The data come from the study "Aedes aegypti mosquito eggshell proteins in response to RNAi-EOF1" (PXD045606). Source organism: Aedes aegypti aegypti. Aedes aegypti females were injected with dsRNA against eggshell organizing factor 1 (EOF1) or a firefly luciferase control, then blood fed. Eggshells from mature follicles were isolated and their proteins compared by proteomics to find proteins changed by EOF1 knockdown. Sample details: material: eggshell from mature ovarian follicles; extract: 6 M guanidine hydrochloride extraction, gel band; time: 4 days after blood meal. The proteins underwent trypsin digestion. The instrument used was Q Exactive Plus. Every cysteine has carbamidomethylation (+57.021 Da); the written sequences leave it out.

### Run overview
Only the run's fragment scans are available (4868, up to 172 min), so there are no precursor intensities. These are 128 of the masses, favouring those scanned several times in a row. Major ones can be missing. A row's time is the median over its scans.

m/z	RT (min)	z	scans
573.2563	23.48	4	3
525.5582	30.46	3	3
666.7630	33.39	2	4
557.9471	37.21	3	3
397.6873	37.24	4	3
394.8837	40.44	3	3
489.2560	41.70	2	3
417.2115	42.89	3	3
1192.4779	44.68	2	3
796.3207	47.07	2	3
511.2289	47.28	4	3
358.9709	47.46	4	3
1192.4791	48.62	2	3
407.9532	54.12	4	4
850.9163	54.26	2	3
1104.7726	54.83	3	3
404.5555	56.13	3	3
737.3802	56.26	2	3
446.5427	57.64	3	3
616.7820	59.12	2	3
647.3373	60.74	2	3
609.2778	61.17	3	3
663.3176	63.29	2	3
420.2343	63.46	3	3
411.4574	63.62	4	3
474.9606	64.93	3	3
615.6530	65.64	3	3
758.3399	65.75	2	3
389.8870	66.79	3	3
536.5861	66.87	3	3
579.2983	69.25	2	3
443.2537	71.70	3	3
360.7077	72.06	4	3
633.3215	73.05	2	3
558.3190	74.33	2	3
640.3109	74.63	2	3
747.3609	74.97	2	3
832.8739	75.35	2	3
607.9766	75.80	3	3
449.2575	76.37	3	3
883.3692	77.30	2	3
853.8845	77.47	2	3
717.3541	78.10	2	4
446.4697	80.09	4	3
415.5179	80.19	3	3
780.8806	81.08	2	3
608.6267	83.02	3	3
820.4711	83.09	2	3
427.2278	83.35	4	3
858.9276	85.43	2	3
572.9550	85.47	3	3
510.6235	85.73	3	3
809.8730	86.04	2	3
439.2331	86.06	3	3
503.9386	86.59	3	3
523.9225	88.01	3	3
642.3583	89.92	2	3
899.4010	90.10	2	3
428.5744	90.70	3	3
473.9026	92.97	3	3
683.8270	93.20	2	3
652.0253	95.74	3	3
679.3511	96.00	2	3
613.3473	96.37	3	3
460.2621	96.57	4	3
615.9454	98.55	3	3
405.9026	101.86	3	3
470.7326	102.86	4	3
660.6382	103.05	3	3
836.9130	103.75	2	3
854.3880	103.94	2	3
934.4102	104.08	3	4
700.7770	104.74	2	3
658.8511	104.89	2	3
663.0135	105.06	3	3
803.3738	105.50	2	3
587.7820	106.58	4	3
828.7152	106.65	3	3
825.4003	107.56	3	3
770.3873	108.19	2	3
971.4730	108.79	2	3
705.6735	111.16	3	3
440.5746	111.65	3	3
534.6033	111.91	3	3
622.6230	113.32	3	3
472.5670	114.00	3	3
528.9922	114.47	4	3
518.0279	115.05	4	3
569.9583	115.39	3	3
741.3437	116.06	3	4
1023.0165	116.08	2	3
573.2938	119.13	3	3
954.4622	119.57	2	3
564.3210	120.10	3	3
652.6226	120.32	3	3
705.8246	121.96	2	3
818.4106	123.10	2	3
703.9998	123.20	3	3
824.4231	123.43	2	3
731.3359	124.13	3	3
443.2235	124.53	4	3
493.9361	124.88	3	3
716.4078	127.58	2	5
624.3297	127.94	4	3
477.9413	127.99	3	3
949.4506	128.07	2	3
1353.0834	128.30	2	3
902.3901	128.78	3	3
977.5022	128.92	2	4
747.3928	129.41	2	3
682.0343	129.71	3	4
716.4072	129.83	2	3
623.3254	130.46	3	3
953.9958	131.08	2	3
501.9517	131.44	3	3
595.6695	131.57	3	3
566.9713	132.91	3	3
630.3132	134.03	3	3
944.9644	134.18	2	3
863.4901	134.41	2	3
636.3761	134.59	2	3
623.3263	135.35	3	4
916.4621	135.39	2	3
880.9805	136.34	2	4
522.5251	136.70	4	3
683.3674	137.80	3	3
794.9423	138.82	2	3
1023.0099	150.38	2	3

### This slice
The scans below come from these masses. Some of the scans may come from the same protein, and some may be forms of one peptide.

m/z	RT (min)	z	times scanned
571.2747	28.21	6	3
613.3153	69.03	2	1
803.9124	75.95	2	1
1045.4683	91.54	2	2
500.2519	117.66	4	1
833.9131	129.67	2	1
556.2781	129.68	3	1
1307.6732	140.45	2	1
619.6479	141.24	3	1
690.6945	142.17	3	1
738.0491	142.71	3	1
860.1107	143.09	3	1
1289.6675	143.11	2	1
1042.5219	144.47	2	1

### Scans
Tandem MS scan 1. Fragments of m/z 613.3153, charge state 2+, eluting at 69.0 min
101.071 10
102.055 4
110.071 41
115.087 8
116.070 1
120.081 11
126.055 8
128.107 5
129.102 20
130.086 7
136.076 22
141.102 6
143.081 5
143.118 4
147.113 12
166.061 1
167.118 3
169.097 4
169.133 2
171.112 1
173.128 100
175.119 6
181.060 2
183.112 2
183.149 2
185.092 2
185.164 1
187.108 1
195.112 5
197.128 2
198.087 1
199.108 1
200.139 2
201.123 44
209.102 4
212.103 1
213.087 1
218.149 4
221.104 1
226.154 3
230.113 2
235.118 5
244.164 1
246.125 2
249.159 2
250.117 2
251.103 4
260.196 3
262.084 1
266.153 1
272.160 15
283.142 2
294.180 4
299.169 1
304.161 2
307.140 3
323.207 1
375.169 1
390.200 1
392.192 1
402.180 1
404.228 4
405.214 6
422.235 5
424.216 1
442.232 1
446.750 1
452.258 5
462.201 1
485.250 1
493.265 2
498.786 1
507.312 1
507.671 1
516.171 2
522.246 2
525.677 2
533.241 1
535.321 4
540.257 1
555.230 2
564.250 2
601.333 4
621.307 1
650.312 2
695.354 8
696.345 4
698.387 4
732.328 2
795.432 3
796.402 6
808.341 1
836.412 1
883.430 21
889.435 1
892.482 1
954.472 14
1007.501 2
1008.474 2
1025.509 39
Peak assignments: y1 +K 147.113 | y2 +F 294.180 | y3 +Q 422.235 | y4 +L 535.321 | y5 +C 695.354 | y6 +T 796.402 | y7 +S 883.430 | y8 +A 954.472 | y9 +A 1025.509 | b2 +TV 201.123 | b3 +A 272.160 | y1-H2O 129.102 | y1-NH3 130.086 | y3-H2O 404.228 | y3-NH3 405.214 | y9-H2O 1007.501 | y9-NH3 1008.474 | b2-H2O 183.112 | a2 173.128 | a3 244.164 | AA-CO internal 115.087 | AA internal 143.081 | VA-CO internal 143.118 | VA internal 171.112 | AAS-H2O internal 212.103 | AAS internal 230.113 | TC internal 262.084 | TCL internal 375.169 | CLQ internal 402.180 | STCL internal 462.201 | imm Q 101.071 | imm F 120.081
Putative IDs:
#1 TVAASTCLQFK: 99%

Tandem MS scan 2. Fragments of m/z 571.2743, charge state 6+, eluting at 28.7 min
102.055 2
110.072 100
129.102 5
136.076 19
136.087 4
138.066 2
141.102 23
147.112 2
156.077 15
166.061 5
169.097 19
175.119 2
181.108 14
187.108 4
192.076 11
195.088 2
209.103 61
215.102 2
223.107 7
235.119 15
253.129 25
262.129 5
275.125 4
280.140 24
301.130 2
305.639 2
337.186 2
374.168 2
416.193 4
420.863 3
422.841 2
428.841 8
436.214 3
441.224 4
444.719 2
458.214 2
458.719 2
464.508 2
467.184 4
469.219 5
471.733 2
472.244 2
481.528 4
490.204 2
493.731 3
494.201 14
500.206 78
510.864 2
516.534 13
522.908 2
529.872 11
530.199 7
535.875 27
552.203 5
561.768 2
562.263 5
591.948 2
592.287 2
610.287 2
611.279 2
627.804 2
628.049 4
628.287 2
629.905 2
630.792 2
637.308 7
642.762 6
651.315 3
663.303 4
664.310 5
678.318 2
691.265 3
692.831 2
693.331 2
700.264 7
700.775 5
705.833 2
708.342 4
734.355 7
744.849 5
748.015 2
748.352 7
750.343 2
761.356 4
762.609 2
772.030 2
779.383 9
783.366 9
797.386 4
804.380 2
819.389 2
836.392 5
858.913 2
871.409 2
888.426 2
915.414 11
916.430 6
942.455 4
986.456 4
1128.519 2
Peak assignments: y1 +H 156.077 | y2 +P 253.129 | y3 +Y 416.193 | y5++ +GH 305.639 | y6++ +H 374.168 | y8 +PA 915.414 | y8++ 458.214 | y9 +A 986.456 | y9++ 493.731 | y10++ +H 562.263 | y11++ +H 630.792 | y11+++ 420.863 | y14++ +PAH 783.366 | y16+++ +HA 591.948 | y20+++ 748.015 | y23+++ +PPA 836.392 | b2 +AH 209.103 | b3 +A 280.140 | b8 779.383 | b9++ +H 458.719 | y1-H2O 138.066 | y2-H2O 235.119 | b3-H2O 262.129 | a2 181.108 | AP-CO internal 141.102 | AP internal 169.097 | HG internal 195.088 | HH internal 275.125 | YH internal 301.130 | APAP internal 337.186 | PAYH internal 469.219 | PAPAYH internal 637.308 | PAHHHA internal 651.315 | PAHGHY internal 663.303 | imm H 110.072 | imm Y 136.076 | y16+++ isotope 592.287
Putative IDs:
#1 AHAPAPAYHPPAPAYHHAPAHHHAPAHGHYPH: 99%

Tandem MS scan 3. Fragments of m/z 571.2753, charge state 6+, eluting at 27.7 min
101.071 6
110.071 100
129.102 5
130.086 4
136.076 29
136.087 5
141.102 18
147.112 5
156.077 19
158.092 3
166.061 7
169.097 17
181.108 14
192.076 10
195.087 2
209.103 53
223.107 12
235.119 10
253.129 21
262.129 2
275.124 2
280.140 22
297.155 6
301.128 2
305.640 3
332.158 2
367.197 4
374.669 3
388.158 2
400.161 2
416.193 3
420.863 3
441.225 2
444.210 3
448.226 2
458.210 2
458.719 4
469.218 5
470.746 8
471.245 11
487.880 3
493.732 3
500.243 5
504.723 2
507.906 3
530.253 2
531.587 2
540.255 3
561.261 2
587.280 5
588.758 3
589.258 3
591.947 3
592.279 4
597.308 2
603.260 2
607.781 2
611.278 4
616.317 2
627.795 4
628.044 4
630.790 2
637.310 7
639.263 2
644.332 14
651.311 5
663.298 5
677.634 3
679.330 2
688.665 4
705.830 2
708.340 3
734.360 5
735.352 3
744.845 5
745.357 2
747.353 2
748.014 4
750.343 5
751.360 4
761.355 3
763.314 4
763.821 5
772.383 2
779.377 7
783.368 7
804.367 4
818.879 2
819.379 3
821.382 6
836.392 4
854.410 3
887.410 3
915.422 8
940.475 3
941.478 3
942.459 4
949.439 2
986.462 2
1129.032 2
The same precursor as scan 2. Recurring here: that scan's y9, y9++, y11++, y11+++, y14++, y16+++, y20+++ and y23+++.
Peak assignments: y1 +H 156.077 | y2 +P 253.129 | y3 +Y 416.193 | y5++ +GH 305.640 | y8 +PAH 915.422 | y8++ 458.210 | y9 +A 986.462 | y9++ 493.732 | y11++ +HH 630.790 | y11+++ 420.863 | y14++ +PAH 783.368 | y15++ +A 818.879 | y16++ +H 887.410 | y16+++ 591.947 | y20+++ 748.014 | y23+++ +PPA 836.392 | b2 +AH 209.103 | b3 +A 280.140 | b5 +PA 448.226 | b7 +PA 616.317 | b8 +Y 779.377 | b9++ +H 458.719 | y2-H2O 235.119 | b3-H2O 262.129 | a2 181.108 | AP-CO internal 141.102 | AP internal 169.097 | HG internal 195.087 | HH internal 275.124 | YH internal 301.128 | PAY internal 332.158 | PAYH internal 469.218 | PAPAYH internal 637.310 | PAHHHA internal 651.311 | PAHGHY internal 663.298 | imm H 110.071 | imm Y 136.076 | y16+++ isotope 592.279 | y15++ isotope 819.379
Putative IDs:
#1 AHAPAPAYHPPAPAYHHAPAHHHAPAHGHYPH: 99%

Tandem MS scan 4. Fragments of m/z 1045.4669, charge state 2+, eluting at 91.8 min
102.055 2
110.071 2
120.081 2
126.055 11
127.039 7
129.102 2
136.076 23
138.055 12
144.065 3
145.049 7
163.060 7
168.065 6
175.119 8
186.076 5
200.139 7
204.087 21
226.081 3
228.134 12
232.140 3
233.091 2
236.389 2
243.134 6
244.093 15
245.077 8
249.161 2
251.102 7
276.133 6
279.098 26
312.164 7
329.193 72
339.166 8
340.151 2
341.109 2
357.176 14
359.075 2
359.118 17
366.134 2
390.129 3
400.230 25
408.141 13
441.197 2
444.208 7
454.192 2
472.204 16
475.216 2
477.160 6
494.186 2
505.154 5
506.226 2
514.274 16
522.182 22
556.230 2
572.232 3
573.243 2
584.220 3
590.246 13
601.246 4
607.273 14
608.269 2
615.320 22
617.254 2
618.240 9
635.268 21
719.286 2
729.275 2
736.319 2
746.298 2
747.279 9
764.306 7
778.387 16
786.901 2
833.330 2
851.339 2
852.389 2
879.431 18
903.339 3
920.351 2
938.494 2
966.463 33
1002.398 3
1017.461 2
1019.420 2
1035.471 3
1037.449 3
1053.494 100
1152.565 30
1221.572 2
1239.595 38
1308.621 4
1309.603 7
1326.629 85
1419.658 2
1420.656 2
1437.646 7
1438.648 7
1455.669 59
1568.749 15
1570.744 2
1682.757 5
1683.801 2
Peak assignments: y1 +R 175.119 | y2 +G 232.140 | y3 +P 329.193 | y4 +A 400.230 | y5 +N 514.274 | y6 +T 615.320 | y7 +Y 778.387 | y8 +T 879.431 | y9 +S 966.463 | y10 +S 1053.494 | y11 +V 1152.565 | y12 +S 1239.595 | y13 +S 1326.629 | y14 +E 1455.669 | y15 +L 1568.749 | b2 +YD 279.098 | b3 +E 408.141 | b4 +N 522.182 | b5 +L 635.268 | b6 +E 764.306 | b7 +S 851.339 | b9 +SV 1037.449 | y3-NH3 312.164 | y13-H2O 1308.621 | y13-NH3 1309.603 | y14-H2O 1437.646 | y14-NH3 1438.648 | b3-H2O 390.129 | b4-NH3 505.154 | b5-H2O 617.254 | b5-NH3 618.240 | b6-H2O 746.298 | b6-NH3 747.279 | b7-H2O 833.330 | a2 251.102 | a4 494.186 | a5 607.273 | a6 736.319 | NL-CO internal 200.139 | EN-H2O internal 226.081 | NL internal 228.134 | LE internal 243.134 | EN internal 244.093 | DE internal 245.077 | ENL-H2O internal 339.166 | DEN-H2O internal 341.109 | ENL internal 357.176 | DEN internal 359.118 | NLES internal 444.208 | DENL internal 472.204 | imm E 102.055 | imm Y 136.076
Putative IDs:
#1 YDENLESSVSSTYTNAPGR: 99%

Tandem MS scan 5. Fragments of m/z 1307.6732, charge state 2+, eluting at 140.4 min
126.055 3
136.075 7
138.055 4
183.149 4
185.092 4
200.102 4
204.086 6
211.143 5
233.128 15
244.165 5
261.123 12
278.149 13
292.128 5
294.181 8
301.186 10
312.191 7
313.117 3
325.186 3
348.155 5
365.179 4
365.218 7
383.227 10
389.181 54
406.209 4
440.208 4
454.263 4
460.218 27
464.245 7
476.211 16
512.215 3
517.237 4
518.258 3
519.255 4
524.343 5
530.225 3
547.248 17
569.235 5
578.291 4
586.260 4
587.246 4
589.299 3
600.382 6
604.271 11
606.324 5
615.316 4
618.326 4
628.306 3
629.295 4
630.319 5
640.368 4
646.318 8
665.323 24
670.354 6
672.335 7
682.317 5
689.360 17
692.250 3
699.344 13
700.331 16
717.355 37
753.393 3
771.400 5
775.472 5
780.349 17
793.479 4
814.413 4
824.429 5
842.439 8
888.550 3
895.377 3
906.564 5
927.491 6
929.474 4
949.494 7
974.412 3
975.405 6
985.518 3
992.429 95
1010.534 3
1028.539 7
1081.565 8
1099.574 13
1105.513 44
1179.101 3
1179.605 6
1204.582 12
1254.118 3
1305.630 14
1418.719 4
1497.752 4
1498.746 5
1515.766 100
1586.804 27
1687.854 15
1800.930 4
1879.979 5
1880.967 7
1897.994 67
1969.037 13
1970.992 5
Peak assignments: y2 +PK 244.165 | y3 +G 301.186 | y4 +Y 464.245 | y5 +N 578.291 | y6 +S 665.323 | y7 +D 780.349 | y8 +D 895.377 | y9 +P 992.429 | y10 +L 1105.513 | y11 +V 1204.582 | y12 +T 1305.630 | y13 +L 1418.719 | y14 +P 1515.766 | y15 +A 1586.804 | y16 +T 1687.854 | y17 +L 1800.930 | y18 +P 1897.994 | y18++ 949.494 | y19 +A 1969.037 | y22++ +PYQ 1179.101 | b5 518.258 | b6 +Q 646.318 | b7 +A 717.355 | b8 +P 814.413 | b9 +L 927.491 | b10 +T 1028.539 | b11 +A 1099.574 | y9-H2O 974.412 | y9-NH3 975.405 | y14-H2O 1497.752 | y14-NH3 1498.746 | y18-H2O 1879.979 | y18-NH3 1880.967 | b6-H2O 628.306 | b6-NH3 629.295 | b7-H2O 699.344 | b7-NH3 700.331 | b10-H2O 1010.534 | b11-H2O 1081.565 | b12-NH3 1179.605 | a6 618.326 | a7 689.360 | PL-CO internal 183.149 | SP internal 185.092 | QA internal 200.102 | PL internal 211.143 | PY-CO internal 233.128 | PY internal 261.123 | YQ internal 292.128 | PLT-H2O internal 294.181 | PLT internal 312.191 | SPY internal 348.155 | APLT internal 383.227 | PYQ internal 389.181 | PYQA internal 460.218 | SPYQ internal 476.211 | PLTVL internal 524.343 | PYQAPL internal 670.354 | PDDSNY internal 692.250 | imm Y 136.075
Putative IDs:
#1 GISPYQAPLTAPLTVLPDDSNYGPK: 99%

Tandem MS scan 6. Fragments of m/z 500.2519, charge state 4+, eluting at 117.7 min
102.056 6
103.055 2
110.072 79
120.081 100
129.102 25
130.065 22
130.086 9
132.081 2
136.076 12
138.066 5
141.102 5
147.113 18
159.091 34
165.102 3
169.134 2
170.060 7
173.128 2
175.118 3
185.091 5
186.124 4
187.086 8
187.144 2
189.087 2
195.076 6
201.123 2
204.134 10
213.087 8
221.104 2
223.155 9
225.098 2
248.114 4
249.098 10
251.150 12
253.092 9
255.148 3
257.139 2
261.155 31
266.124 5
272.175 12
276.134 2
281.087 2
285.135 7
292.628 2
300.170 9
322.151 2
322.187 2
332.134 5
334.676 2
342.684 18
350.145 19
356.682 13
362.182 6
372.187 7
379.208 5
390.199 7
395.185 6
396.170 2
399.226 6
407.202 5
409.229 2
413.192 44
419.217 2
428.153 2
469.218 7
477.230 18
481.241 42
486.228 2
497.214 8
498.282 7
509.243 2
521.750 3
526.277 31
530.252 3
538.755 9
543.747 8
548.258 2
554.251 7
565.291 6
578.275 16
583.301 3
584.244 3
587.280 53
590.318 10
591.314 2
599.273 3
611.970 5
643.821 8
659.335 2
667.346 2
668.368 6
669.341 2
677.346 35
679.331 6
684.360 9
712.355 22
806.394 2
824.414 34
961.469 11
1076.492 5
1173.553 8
Peak assignments: y1 +K 147.113 | y2 +G 204.134 | y3 +G 261.155 | y4 +E 390.199 | y5 +S 477.230 | y6 +L 590.318 | y7 +S 677.346 | y8 +F 824.414 | y9 +H 961.469 | y9++ 481.241 | y10 +D 1076.492 | y10++ 538.755 | y11 +P 1173.553 | y11++ 587.280 | y12++ +I 643.821 | b2 +FQ 276.134 | b3 +H 413.192 | b4 +I 526.277 | b5 +W 712.355 | b5++ 356.682 | y1-H2O 129.102 | y1-NH3 130.086 | y2-H2O 186.124 | y4-H2O 372.187 | y7-H2O 659.335 | y11-H2O++ 578.275 | b3-H2O 395.185 | b3-NH3 396.170 | a4 498.282 | a5 684.360 | SL-CO internal 173.128 | PD-CO internal 185.091 | SL internal 201.123 | PD internal 213.087 | HI-CO internal 223.155 | DH-CO internal 225.098 | HI internal 251.150 | DH internal 253.092 | HF-CO internal 257.139 | QH internal 266.124 | IW-CO internal 272.175 | HF internal 285.135 | IW internal 300.170 | PDH internal 350.145 | QHI internal 379.208 | PDHF internal 497.214 | QHIW internal 565.291 | PDHFS internal 584.244 | imm E 102.056 | imm H 110.072 | imm F 120.081 | imm W 159.091
Putative IDs:
#1 FQHIWIPDHFSLSEGGK: 99%

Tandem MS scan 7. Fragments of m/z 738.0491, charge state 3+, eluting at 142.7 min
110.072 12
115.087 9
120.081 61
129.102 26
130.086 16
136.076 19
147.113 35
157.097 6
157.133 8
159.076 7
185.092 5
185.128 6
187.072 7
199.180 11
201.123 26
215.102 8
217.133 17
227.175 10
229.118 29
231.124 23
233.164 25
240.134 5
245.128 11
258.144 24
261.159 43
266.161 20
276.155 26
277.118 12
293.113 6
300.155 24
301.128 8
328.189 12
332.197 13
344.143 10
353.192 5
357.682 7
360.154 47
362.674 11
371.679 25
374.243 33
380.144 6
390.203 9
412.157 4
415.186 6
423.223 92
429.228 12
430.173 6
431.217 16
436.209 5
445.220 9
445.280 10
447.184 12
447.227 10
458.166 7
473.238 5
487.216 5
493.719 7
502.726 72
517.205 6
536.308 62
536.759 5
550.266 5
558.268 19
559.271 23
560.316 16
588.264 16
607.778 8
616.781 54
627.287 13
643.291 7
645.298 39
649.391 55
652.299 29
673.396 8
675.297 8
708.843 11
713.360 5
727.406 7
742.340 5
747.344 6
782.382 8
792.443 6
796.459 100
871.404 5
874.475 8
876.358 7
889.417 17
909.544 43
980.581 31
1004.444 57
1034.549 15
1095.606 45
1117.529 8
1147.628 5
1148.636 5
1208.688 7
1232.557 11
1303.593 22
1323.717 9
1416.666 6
Peak assignments: y1 +K 147.113 | y2 +E 276.155 | y3 +F 423.223 | y4 +I 536.308 | y5 +L 649.391 | y6 +F 796.459 | y7 +L 909.544 | y8 +A 980.581 | y9 +D 1095.606 | y10 +L 1208.688 | y11 +D 1323.717 | b2 +KH 266.161 | b3 +Y 429.228 | b4 +E 558.268 | b5 +S 645.298 | b6++ +P 371.679 | b7 +F 889.417 | b8 +D 1004.444 | b8++ 502.726 | b9 +L 1117.529 | b9++ 559.271 | b10 +D 1232.557 | b10++ 616.781 | b11 +A 1303.593 | b11++ 652.299 | b12 +L 1416.666 | b12++ 708.843 | b13++ +F 782.382 | y1-H2O 129.102 | y1-NH3 130.086 | y2-H2O 258.144 | b5-H2O 627.287 | b6-H2O++ 362.674 | b7-H2O 871.404 | b7-H2O++ 436.209 | b8-H2O++ 493.719 | b9-H2O++ 550.266 | b10-H2O++ 607.778 | b11-H2O++ 643.291 | SP-CO internal 157.097 | AL-CO internal 157.133 | DA-CO internal 159.076 | SP internal 185.092 | AL internal 185.128 | DA internal 187.072 | LI-CO internal 199.180 | DL-CO internal 201.123 | PF-CO internal 217.133 | LI internal 227.175 | DL internal 229.118 | LF-CO internal 233.164 | PF internal 245.128 | LF internal 261.159 | FE internal 277.118 | YE internal 293.113 | LDA internal 300.155 | HY internal 301.128 | ALF internal 332.197 | DLD internal 344.143 | PFD internal 360.154 | LFL internal 374.243 | YES internal 380.144 | IFE internal 390.203 | HYE internal 430.173 | ALFL internal 445.280 | SPFD internal 447.184 | PFDL internal 473.238 | HYES internal 517.205 | PFDLD internal 588.264 | imm H 110.072 | imm F 120.081 | imm Y 136.076
Putative IDs:
#1 KHYESPFDLDALFLIFEK: 99%

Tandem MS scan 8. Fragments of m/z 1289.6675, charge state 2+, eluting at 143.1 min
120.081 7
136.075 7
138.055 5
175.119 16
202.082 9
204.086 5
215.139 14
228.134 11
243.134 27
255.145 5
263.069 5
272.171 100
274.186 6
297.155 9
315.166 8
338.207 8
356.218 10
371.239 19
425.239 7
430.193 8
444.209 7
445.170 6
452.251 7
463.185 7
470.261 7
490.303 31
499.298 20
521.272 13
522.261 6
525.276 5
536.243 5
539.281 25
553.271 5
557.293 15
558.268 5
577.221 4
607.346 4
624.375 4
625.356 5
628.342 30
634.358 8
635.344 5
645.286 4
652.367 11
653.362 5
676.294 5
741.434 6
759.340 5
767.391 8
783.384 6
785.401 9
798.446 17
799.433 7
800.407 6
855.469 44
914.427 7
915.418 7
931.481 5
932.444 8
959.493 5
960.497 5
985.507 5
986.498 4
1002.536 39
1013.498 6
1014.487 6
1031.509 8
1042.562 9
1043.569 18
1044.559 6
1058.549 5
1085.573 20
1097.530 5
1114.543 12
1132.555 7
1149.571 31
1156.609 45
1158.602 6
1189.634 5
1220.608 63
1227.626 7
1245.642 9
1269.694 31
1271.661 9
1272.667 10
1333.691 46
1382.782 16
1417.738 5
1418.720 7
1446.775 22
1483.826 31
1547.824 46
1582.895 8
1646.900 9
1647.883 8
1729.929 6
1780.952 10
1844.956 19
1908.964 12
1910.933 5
Peak assignments: y1 +R 175.119 | y2 +P 272.171 | y3 +V 371.239 | y4 +Q 499.298 | y5 +E 628.342 | y7 +GI 798.446 | y8 +G 855.469 | y9 +F 1002.536 | y10 +M(+15.99) 1149.571 | y11 +A 1220.608 | y12 +L 1333.691 | y13 +L 1446.775 | y14 +T 1547.824 | y15 +V 1646.900 | y17 +DM(+15.99) 1908.964 | b2 +EL 243.134 | b3 +I 356.218 | b4 +N 470.261 | b5 +S 557.293 | b7 +ID 785.401 | b8 +M(+15.99) 932.444 | b9 +V 1031.509 | b10 +T 1132.555 | b11 +L 1245.642 | y2-NH3 255.145 | y9-NH3 985.507 | y10-CH4SO 1085.573 | y11-CH4SO 1156.609 | y12-CH4SO 1269.694 | y13-CH4SO 1382.782 | y14-CH4SO 1483.826 | y15-CH4SO 1582.895 | y16-CH4SO 1729.929 | y17-CH4SO 1844.956 | b3-H2O 338.207 | b4-H2O 452.251 | b5-H2O 539.281 | b6-H2O 652.367 | b7-H2O 767.391 | b8-H2O 914.427 | b8-NH3 915.418 | b9-H2O 1013.498 | b9-NH3 1014.487 | b10-H2O 1114.543 | b11-H2O 1227.626 | a2 215.139 | NS internal 202.082 | IN internal 228.134 | DM(+15.99) internal 263.069 | INS-H2O internal 297.155 | INS internal 315.166 | NSID internal 430.193 | SIDM(+15.99) internal 463.185 | imm F 120.081
Putative IDs:
#1 ELINSIDM(+15.99)VTLLAM(+15.99)FGGIEQVPR: 99%

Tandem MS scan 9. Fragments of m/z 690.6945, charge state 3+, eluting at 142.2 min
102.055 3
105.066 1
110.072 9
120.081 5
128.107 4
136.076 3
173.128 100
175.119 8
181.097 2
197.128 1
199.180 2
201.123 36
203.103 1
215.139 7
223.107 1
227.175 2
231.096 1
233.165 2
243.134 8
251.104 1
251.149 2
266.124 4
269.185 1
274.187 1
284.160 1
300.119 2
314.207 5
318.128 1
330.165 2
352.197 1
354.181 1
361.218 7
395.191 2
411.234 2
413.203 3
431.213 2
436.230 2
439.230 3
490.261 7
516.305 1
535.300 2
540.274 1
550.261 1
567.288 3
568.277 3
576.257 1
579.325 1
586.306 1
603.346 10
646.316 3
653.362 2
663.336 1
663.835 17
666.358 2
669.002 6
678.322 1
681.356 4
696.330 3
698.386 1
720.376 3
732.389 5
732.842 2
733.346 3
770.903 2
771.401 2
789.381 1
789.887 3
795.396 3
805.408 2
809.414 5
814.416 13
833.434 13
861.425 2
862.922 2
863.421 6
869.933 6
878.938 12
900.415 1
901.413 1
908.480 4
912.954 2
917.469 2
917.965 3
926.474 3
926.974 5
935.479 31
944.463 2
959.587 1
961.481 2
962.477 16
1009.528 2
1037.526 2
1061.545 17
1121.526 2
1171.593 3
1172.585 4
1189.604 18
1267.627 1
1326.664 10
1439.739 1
Peak assignments: y1 +R 175.119 | y2 +V 274.187 | y3 +S 361.218 | y4 +E 490.261 | y5 +L 603.346 | y6 +E 732.389 | y7 +T 833.434 | y8 +E 962.477 | y9 +V 1061.545 | y10 +Q 1189.604 | y11 +H 1326.664 | y11++ 663.835 | y12 +L 1439.739 | y12++ 720.376 | y13++ +T 770.903 | y14++ +S 814.416 | y15++ +E 878.938 | y16++ +L 935.479 | b2 +SI 201.123 | b3 +L 314.207 | b9 1009.528 | y8-H2O 944.463 | y10-H2O 1171.593 | y10-NH3 1172.585 | y10-H2O++ 586.306 | y14-H2O++ 805.408 | y15-H2O++ 869.933 | y16-H2O++ 926.474 | y16-NH3++ 926.974 | a2 173.128 | TL-H2O internal 197.128 | IL-CO internal 199.180 | ET-CO internal 203.103 | TL internal 215.139 | IL internal 227.175 | ET internal 231.096 | LE internal 243.134 | LH internal 251.149 | HQ internal 266.124 | EST-H2O internal 300.119 | EST internal 318.128 | LES internal 330.165 | TLH internal 352.197 | LEST internal 431.213 | STLH internal 439.230 | imm E 102.055 | imm H 110.072 | y13++ isotope 771.401
Putative IDs:
#1 SILESTLHQVETELESVR: 99%

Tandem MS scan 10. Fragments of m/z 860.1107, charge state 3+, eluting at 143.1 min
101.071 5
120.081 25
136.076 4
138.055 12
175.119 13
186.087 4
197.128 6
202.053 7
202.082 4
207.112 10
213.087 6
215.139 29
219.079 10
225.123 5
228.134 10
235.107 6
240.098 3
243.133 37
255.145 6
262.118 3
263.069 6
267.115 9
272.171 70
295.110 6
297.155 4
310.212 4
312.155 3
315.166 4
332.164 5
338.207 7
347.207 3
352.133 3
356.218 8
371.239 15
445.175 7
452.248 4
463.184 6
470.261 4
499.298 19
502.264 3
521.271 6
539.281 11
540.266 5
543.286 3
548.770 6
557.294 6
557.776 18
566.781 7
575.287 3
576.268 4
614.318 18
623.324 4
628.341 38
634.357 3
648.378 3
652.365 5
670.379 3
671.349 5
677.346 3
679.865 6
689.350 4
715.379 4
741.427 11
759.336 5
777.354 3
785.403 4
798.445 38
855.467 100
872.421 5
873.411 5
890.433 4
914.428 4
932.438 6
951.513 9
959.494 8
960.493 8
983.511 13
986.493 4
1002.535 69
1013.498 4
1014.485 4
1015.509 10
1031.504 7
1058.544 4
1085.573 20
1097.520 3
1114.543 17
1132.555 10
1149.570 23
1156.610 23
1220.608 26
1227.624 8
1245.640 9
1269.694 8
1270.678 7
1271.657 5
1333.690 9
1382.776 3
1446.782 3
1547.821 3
Same neutral mass as scan 8, in a different charge state and at about the same time. Recurring here: scan 8's y7, y8, y9, y10, y11, y12, y13 and y14.
Peak assignments: y1 +R 175.119 | y2 +P 272.171 | y3 +V 371.239 | y4 +Q 499.298 | y5 +E 628.341 | y6 +I 741.427 | y7 +G 798.445 | y8 +G 855.467 | y9 +F 1002.535 | y10 +M(+15.99) 1149.570 | y10++ 575.287 | y11 +A 1220.608 | y12 +L 1333.690 | y13 +L 1446.782 | y14 +T 1547.821 | b2 +EL 243.133 | b3 +I 356.218 | b4 +N 470.261 | b5 +S 557.294 | b6 +I 670.379 | b7 +D 785.403 | b8 +M(+15.99) 932.438 | b9 +V 1031.504 | b10 +T 1132.555 | b11 +L 1245.640 | y2-NH3 255.145 | y10-CH4SO 1085.573 | y10-CH4SO++ 543.286 | y10-NH3++ 566.781 | y11-CH4SO 1156.610 | y12-CH4SO 1269.694 | y13-CH4SO 1382.776 | y13-NH3++ 715.379 | b2-H2O 225.123 | b3-H2O 338.207 | b4-H2O 452.248 | b5-H2O 539.281 | b5-NH3 540.266 | b6-H2O 652.365 | b8-H2O 914.428 | b9-H2O 1013.498 | b9-NH3 1014.485 | b10-H2O 1114.543 | b11-H2O 1227.624 | a2 215.139 | VP internal 197.128 | NS internal 202.082 | AM(+15.99) internal 219.079 | IN internal 228.134 | FGG internal 262.118 | DM(+15.99) internal 263.069 | M(+15.99)F-CO internal 267.115 | M(+15.99)F internal 295.110 | INS-H2O internal 297.155 | INS internal 315.166 | LAM(+15.99) internal 332.164 | M(+15.99)FG internal 352.133 | SIDM(+15.99) internal 463.184 | imm Q 101.071 | imm F 120.081
Putative IDs:
#1 ELINSIDM(+15.99)VTLLAM(+15.99)FGGIEQVPR: 99%

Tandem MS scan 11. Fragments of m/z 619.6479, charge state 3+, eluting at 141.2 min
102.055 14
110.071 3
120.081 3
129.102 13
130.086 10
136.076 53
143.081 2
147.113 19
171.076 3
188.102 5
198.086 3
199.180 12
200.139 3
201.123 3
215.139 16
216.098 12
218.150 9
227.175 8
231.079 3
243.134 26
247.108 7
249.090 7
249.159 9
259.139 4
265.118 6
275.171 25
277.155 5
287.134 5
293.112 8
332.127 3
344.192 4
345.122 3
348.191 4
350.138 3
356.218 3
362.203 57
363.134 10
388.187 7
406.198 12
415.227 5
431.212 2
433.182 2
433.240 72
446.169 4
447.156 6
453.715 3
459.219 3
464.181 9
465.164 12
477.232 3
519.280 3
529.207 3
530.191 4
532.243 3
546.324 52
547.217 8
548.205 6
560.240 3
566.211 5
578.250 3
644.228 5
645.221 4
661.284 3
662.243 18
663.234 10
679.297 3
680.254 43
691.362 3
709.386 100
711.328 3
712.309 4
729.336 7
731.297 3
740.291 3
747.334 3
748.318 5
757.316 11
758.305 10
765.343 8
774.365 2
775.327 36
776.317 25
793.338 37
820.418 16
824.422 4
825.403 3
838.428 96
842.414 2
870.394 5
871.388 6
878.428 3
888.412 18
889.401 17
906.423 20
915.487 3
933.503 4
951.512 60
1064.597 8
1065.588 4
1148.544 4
Peak assignments: y1 +K 147.113 | y2 +A 218.150 | y3 +G 275.171 | y4 +S 362.203 | y5 +A 433.240 | y6 +L 546.324 | y7 +Y 709.386 | y8 +E 838.428 | y9 +L 951.512 | y10 +L 1064.597 | b2 +NT 216.098 | b3 +M(+15.99) 363.134 | b4 +T 464.181 | b6 +TD 680.254 | b7 +I 793.338 | b8 +L 906.423 | b10 +LE 1148.544 | y1-H2O 129.102 | y1-NH3 130.086 | y2-H2O 200.139 | y2-NH3 201.123 | y4-H2O 344.192 | y5-H2O 415.227 | y8-H2O 820.418 | y9-H2O 933.503 | b2-H2O 198.086 | b3-H2O 345.122 | b4-H2O 446.169 | b4-NH3 447.156 | b5-H2O 547.217 | b5-NH3 548.205 | b6-H2O 662.243 | b6-NH3 663.234 | b7-CH4SO 729.336 | b7-H2O 775.327 | b7-NH3 776.317 | b8-H2O 888.412 | b8-NH3 889.401 | a2 188.102 | a7 765.343 | a8 878.428 | IL-CO internal 199.180 | LE-CO internal 215.139 | IL internal 227.175 | TM(+15.99)-H2O internal 231.079 | LE internal 243.134 | TM(+15.99) internal 249.090 | YL-CO internal 249.159 | EY-CO internal 265.118 | YL internal 277.155 | ASGA internal 287.134 | EY internal 293.112 | TM(+15.99)T-H2O internal 332.127 | YLA internal 348.191 | TM(+15.99)T internal 350.138 | LLE internal 356.218 | LEY-H2O internal 388.187 | LEY internal 406.198 | TTDI internal 431.212 | M(+15.99)TTD internal 465.164 | EYLA internal 477.232 | LLEY internal 519.280 | imm E 102.055 | imm Y 136.076
Putative IDs:
#1 NTM(+15.99)TTDILLEYLASGAK: 99%

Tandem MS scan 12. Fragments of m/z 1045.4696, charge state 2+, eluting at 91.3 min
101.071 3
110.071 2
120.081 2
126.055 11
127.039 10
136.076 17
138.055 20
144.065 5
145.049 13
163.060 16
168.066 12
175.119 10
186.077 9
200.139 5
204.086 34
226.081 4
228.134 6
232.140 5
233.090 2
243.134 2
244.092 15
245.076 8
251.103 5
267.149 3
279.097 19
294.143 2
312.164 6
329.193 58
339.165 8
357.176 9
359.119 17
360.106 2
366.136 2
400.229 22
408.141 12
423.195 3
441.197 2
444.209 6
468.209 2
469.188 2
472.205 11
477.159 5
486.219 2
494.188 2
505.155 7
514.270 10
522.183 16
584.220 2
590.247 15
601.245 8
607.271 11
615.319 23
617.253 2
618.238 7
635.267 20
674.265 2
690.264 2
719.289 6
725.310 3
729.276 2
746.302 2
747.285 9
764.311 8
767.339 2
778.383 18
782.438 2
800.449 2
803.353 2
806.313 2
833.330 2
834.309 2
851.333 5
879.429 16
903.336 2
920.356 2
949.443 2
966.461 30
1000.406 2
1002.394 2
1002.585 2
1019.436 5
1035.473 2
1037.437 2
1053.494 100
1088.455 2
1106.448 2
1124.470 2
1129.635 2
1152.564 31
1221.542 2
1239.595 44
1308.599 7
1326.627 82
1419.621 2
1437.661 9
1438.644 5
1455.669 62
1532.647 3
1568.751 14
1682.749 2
Same precursor as scan 4. Shared peaks include scan 4's y8, y9, y10, y11, y12, y13, y14 and y15.
Peak assignments: y1 +R 175.119 | y2 +G 232.140 | y3 +P 329.193 | y4 +A 400.229 | y5 +N 514.270 | y6 +T 615.319 | y7 +Y 778.383 | y8 +T 879.429 | y9 +S 966.461 | y10 +S 1053.494 | y11 +V 1152.564 | y12 +S 1239.595 | y13 +S 1326.627 | y14 +E 1455.669 | y15 +L 1568.751 | b2 +YD 279.097 | b3 +E 408.141 | b4 +N 522.183 | b5 +L 635.267 | b6 +E 764.311 | b7 +S 851.333 | b9 +SV 1037.437 | b10 +S 1124.470 | y3-NH3 312.164 | y9-NH3 949.443 | y10-H2O 1035.473 | y14-H2O 1437.661 | y14-NH3 1438.644 | b4-NH3 505.155 | b5-H2O 617.253 | b5-NH3 618.238 | b6-H2O 746.302 | b6-NH3 747.285 | b7-H2O 833.330 | b7-NH3 834.309 | b8-H2O 920.356 | b9-H2O 1019.436 | a2 251.103 | a4 494.188 | a5 607.271 | NL-CO internal 200.139 | EN-H2O internal 226.081 | NL internal 228.134 | LE internal 243.134 | EN internal 244.092 | DE internal 245.076 | ENL-H2O internal 339.165 | ENL internal 357.176 | DEN internal 359.119 | NLES internal 444.209 | DENL internal 472.205 | ENLE internal 486.219 | imm Y 136.076
Putative IDs:
#1 YDENLESSVSSTYTNAPGR: 99%

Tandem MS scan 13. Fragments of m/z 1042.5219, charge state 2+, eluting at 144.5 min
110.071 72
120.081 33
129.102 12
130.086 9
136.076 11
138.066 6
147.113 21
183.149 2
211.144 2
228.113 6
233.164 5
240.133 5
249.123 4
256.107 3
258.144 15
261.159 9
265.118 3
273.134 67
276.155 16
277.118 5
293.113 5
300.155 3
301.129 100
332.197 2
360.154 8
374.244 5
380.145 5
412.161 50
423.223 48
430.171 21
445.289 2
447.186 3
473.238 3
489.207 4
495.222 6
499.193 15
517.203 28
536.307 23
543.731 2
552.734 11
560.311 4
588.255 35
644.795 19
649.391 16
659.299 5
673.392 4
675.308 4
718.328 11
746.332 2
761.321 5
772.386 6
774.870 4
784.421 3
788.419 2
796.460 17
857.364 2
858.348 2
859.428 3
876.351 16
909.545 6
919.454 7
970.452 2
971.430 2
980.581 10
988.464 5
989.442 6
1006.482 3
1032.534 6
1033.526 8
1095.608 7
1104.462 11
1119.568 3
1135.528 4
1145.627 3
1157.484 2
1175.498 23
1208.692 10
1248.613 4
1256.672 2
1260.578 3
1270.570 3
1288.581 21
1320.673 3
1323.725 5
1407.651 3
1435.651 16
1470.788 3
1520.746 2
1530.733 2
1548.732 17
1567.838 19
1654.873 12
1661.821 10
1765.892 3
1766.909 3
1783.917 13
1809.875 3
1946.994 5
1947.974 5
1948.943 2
Compared with scan 7, the neutral mass is about 128.10 Da lighter. Recurring here: scan 7's y4, y5, y6, y7, y8, y9, y10 and y11. Moved by the same mass: scan 7's b3 to 301.129 (b2 here), b4 to 430.171 (b3 here), b5 to 517.203 (b4 here), b7 to 761.321 (b6 here), b8 to 876.351 (b7 here).
Peak assignments: y1 +K 147.113 | y2 +E 276.155 | y3 +F 423.223 | y4 +I 536.307 | y5 +L 649.391 | y6 +F 796.460 | y7 +L 909.545 | y8 +A 980.581 | y9 +D 1095.608 | y10 +L 1208.692 | y11 +D 1323.725 | y12 +F 1470.788 | y13 +P 1567.838 | y13++ 784.421 | y14 +S 1654.873 | y15 +E 1783.917 | b2 +HY 301.129 | b3 +E 430.171 | b4 +S 517.203 | b6 +PF 761.321 | b7 +D 876.351 | b8 +L 989.442 | b8++ 495.222 | b9 +D 1104.462 | b9++ 552.734 | b10 +A 1175.498 | b10++ 588.255 | b11 +L 1288.581 | b11++ 644.795 | b12 +F 1435.651 | b12++ 718.328 | b13 +L 1548.732 | b13++ 774.870 | b14 +I 1661.821 | y1-H2O 129.102 | y1-NH3 130.086 | y2-H2O 258.144 | y15-H2O 1765.892 | b3-H2O 412.161 | b4-H2O 499.193 | b7-H2O 858.348 | b8-H2O 971.430 | b9-H2O++ 543.731 | b10-H2O 1157.484 | b11-H2O 1270.570 | b13-H2O 1530.733 | a2 273.134 | a4 489.207 | a12 1407.651 | a13 1520.746 | LF-CO internal 233.164 | FE-CO internal 249.123 | LF internal 261.159 | YE-CO internal 265.118 | FE internal 277.118 | YE internal 293.113 | LDA internal 300.155 | ALF internal 332.197 | PFD internal 360.154 | LFL internal 374.244 | YES internal 380.145 | SPFD internal 447.186 | PFDL internal 473.238 | PFDLDA internal 659.299 | imm H 110.071 | imm F 120.081 | imm Y 136.076 | y15-H2O isotope 1766.909
Putative IDs:
#1 HYESPFDLDALFLIFEK: 99%

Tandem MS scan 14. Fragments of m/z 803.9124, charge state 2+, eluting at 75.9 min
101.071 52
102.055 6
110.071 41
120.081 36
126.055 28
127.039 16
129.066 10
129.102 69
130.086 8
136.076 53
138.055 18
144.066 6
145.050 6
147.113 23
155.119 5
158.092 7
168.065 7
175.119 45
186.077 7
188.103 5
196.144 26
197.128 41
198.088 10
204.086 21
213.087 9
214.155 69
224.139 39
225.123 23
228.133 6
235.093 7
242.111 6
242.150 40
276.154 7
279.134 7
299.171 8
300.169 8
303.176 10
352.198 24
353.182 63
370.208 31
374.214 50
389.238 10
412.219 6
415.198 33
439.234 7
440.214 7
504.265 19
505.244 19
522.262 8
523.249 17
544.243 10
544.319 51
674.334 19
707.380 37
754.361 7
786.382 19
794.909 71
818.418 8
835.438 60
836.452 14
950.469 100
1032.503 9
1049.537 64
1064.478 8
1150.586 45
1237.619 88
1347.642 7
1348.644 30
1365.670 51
Peak assignments: y1 +R 175.119 | y2 +Q 303.176 | y3 +A 374.214 | y5 +GI 544.319 | y6 +Y 707.380 | y7 +Q 835.438 | y8 +D 950.469 | y9 +V 1049.537 | y10 +T 1150.586 | y11 +S 1237.619 | y12 +Q 1365.670 | b2 +QL 242.150 | b3 +Q 370.208 | y1-NH3 158.092 | y7-NH3 818.418 | y9-NH3 1032.503 | y12-NH3 1348.644 | y12-H2O++ 674.334 | b2-H2O 224.139 | b2-NH3 225.123 | b3-H2O 352.198 | b3-NH3 353.182 | b4-H2O 439.234 | b4-NH3 440.214 | a1 101.071 | a2 214.155 | prec-H2O++ 794.909 | imm Y 136.076
Putative IDs:
#1 QLQSTVDQYGIAQR: 99%

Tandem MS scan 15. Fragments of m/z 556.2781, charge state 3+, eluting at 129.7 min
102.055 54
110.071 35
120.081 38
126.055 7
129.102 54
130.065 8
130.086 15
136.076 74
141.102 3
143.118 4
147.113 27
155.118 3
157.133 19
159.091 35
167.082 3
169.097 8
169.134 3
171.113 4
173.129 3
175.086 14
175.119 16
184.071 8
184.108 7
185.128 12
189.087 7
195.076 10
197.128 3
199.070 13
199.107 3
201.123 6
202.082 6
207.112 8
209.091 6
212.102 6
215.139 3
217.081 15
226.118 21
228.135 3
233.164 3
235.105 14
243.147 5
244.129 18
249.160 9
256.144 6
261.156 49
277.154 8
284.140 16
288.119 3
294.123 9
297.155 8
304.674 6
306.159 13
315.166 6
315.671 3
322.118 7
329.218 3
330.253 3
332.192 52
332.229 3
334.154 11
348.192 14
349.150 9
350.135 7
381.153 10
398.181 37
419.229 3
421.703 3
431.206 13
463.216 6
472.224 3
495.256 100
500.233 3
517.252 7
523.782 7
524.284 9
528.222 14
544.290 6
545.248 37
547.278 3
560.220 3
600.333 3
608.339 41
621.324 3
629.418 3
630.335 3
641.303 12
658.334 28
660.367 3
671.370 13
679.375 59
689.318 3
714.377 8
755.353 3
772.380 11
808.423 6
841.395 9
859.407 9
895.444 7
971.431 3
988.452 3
Peak assignments: y1 +K 147.113 | y2 +N 261.156 | y3 +A 332.192 | y4 +Y 495.256 | y5 +I 608.339 | y5++ 304.674 | y6 +A 679.375 | y7 +E 808.423 | y8 +S 895.444 | b2 +NP 212.102 | b3 +W 398.181 | b4 +F 545.248 | b5 +I 658.334 | b6 +N 772.380 | b7 +S 859.407 | b8 +E 988.452 | y1-H2O 129.102 | y1-NH3 130.086 | y2-H2O 243.147 | y2-NH3 244.129 | y3-NH3 315.166 | b2-NH3 195.076 | b3-NH3 381.153 | b4-NH3 528.222 | b5-NH3 641.303 | b6-NH3 755.353 | b7-H2O 841.395 | b8-NH3 971.431 | a2 184.108 | a4 517.252 | a5 630.335 | AI-CO internal 157.133 | NS-H2O internal 184.071 | AI internal 185.128 | SE-CO internal 189.087 | SE-H2O internal 199.070 | NS internal 202.082 | YA-CO internal 207.112 | SE internal 217.081 | IN internal 228.135 | YA internal 235.105 | IY-CO internal 249.160 | PW-CO internal 256.144 | IY internal 277.154 | PW internal 284.140 | SEA internal 288.119 | WF-CO internal 306.159 | WF internal 334.154 | AIY internal 348.192 | YAN internal 349.150 | AIYA internal 419.229 | PWF internal 431.206 | PWFI internal 544.290 | imm E 102.055 | imm F 120.081 | imm Y 136.076 | imm W 159.091
Putative IDs:
#1 NPWFINSEAIYANK: 99%

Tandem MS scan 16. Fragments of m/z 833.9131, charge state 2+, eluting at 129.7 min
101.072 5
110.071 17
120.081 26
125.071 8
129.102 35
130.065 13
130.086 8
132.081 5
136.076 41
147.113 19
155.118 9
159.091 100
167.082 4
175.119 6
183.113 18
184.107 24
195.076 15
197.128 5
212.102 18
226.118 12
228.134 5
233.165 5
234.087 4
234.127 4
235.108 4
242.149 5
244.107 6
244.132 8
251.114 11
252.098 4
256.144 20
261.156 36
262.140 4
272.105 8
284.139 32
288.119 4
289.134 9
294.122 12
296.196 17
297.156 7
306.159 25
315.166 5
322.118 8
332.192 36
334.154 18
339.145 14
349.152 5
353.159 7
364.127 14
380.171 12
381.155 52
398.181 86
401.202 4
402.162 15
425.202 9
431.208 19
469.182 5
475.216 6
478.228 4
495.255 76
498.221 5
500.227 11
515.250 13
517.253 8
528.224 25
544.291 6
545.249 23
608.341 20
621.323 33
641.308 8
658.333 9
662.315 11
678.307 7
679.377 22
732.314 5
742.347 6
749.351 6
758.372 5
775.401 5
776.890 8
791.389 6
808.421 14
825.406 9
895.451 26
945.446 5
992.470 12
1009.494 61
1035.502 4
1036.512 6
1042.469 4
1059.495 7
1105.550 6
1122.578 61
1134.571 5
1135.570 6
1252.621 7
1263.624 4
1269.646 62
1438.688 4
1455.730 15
Same neutral mass as scan 15, at another charge and at about the same time. Shared peaks include scan 15's y1, y2, y3, y4, y5, y6, y7 and y8.
Peak assignments: y1 +K 147.113 | y2 +N 261.156 | y3 +A 332.192 | y4 +Y 495.255 | y5 +I 608.341 | y6 +A 679.377 | y7 +E 808.421 | y8 +S 895.451 | y9 +N 1009.494 | y10 +I 1122.578 | y11 +F 1269.646 | y12 +W 1455.730 | y13++ +P 776.890 | b2 +NP 212.102 | b3 +W 398.181 | b4 +F 545.249 | b5 +I 658.333 | b9 1059.495 | y1-H2O 129.102 | y1-NH3 130.086 | y2-NH3 244.132 | y3-NH3 315.166 | y4-NH3 478.228 | y7-NH3 791.389 | y9-NH3 992.470 | y10-NH3 1105.550 | y11-NH3 1252.621 | y12-NH3 1438.688 | b2-NH3 195.076 | b3-H2O 380.171 | b3-NH3 381.155 | b4-NH3 528.224 | b5-NH3 641.308 | b9-NH3 1042.469 | a2 184.107 | a4 517.253 | prec-NH3++ 825.406 | IN internal 228.134 | YA internal 235.108 | PW-CO internal 256.144 | PW internal 284.139 | SEA internal 288.119 | WF-CO internal 306.159 | WF internal 334.154 | YAN internal 349.152 | SEAI internal 401.202 | NSEA internal 402.162 | PWF internal 431.208 | PWFI internal 544.291 | imm F 120.081 | imm Y 136.076 | imm W 159.091
Putative IDs:
#1 NPWFINSEAIYANK: 99%

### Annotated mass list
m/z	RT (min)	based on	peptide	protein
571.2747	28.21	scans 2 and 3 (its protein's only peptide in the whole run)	AHAPAPAYHPPAPAYHHAPAHHHAPAHGHYPH	AAEL017471-PA (J9EAV9) (rests on one peptide)
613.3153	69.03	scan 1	TVAASTCLQFK	AAEL017467-PA (J9HHK3)
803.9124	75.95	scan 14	QLQSTVDQYGIAQR	AAEL010975-PA (A0A1S4FRZ3)
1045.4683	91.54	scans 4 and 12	YDENLESSVSSTYTNAPGR	AAEL017467-PA (J9HHK3)
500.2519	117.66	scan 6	FQHIWIPDHFSLSEGGK	AAEL017467-PA (J9HHK3)
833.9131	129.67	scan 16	NPWFINSEAIYANK	AAEL017467-PA (J9HHK3)
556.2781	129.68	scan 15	NPWFINSEAIYANK	AAEL017467-PA (J9HHK3)
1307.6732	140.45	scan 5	GISPYQAPLTAPLTVLPDDSNYGPK	AAEL017467-PA (J9HHK3)
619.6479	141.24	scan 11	NTM(+15.99)TTDILLEYLASGAK	AAEL017467-PA (J9HHK3)
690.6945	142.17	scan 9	SILESTLHQVETELESVR	AAEL010975-PA (A0A1S4FRZ3)
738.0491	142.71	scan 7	KHYESPFDLDALFLIFEK	AAEL017467-PA (J9HHK3)
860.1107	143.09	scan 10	ELINSIDM(+15.99)VTLLAM(+15.99)FGGIEQVPR	AAEL017467-PA (J9HHK3)
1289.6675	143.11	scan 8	ELINSIDM(+15.99)VTLLAM(+15.99)FGGIEQVPR	AAEL017467-PA (J9HHK3)
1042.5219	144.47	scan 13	HYESPFDLDALFLIFEK	AAEL017467-PA (J9HHK3)

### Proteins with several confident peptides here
- Scans 1, 4, 5, 6, 7, 8, 10, 11, 12, 13, 15 and 16: 9 peptides of AAEL017467-PA (AaeL_AAEL017467, J9HHK3). These scans cover residues 480-496, 645-669, 809-844, 952-969, 980-990 and 1012-1048 of its 1063 residues.
- Scans 9 and 14: 2 peptides of AAEL010975-PA (AaeL_AAEL010975, A0A1S4FRZ3). These scans cover residues 255-272 and 592-605 of its 883 residues.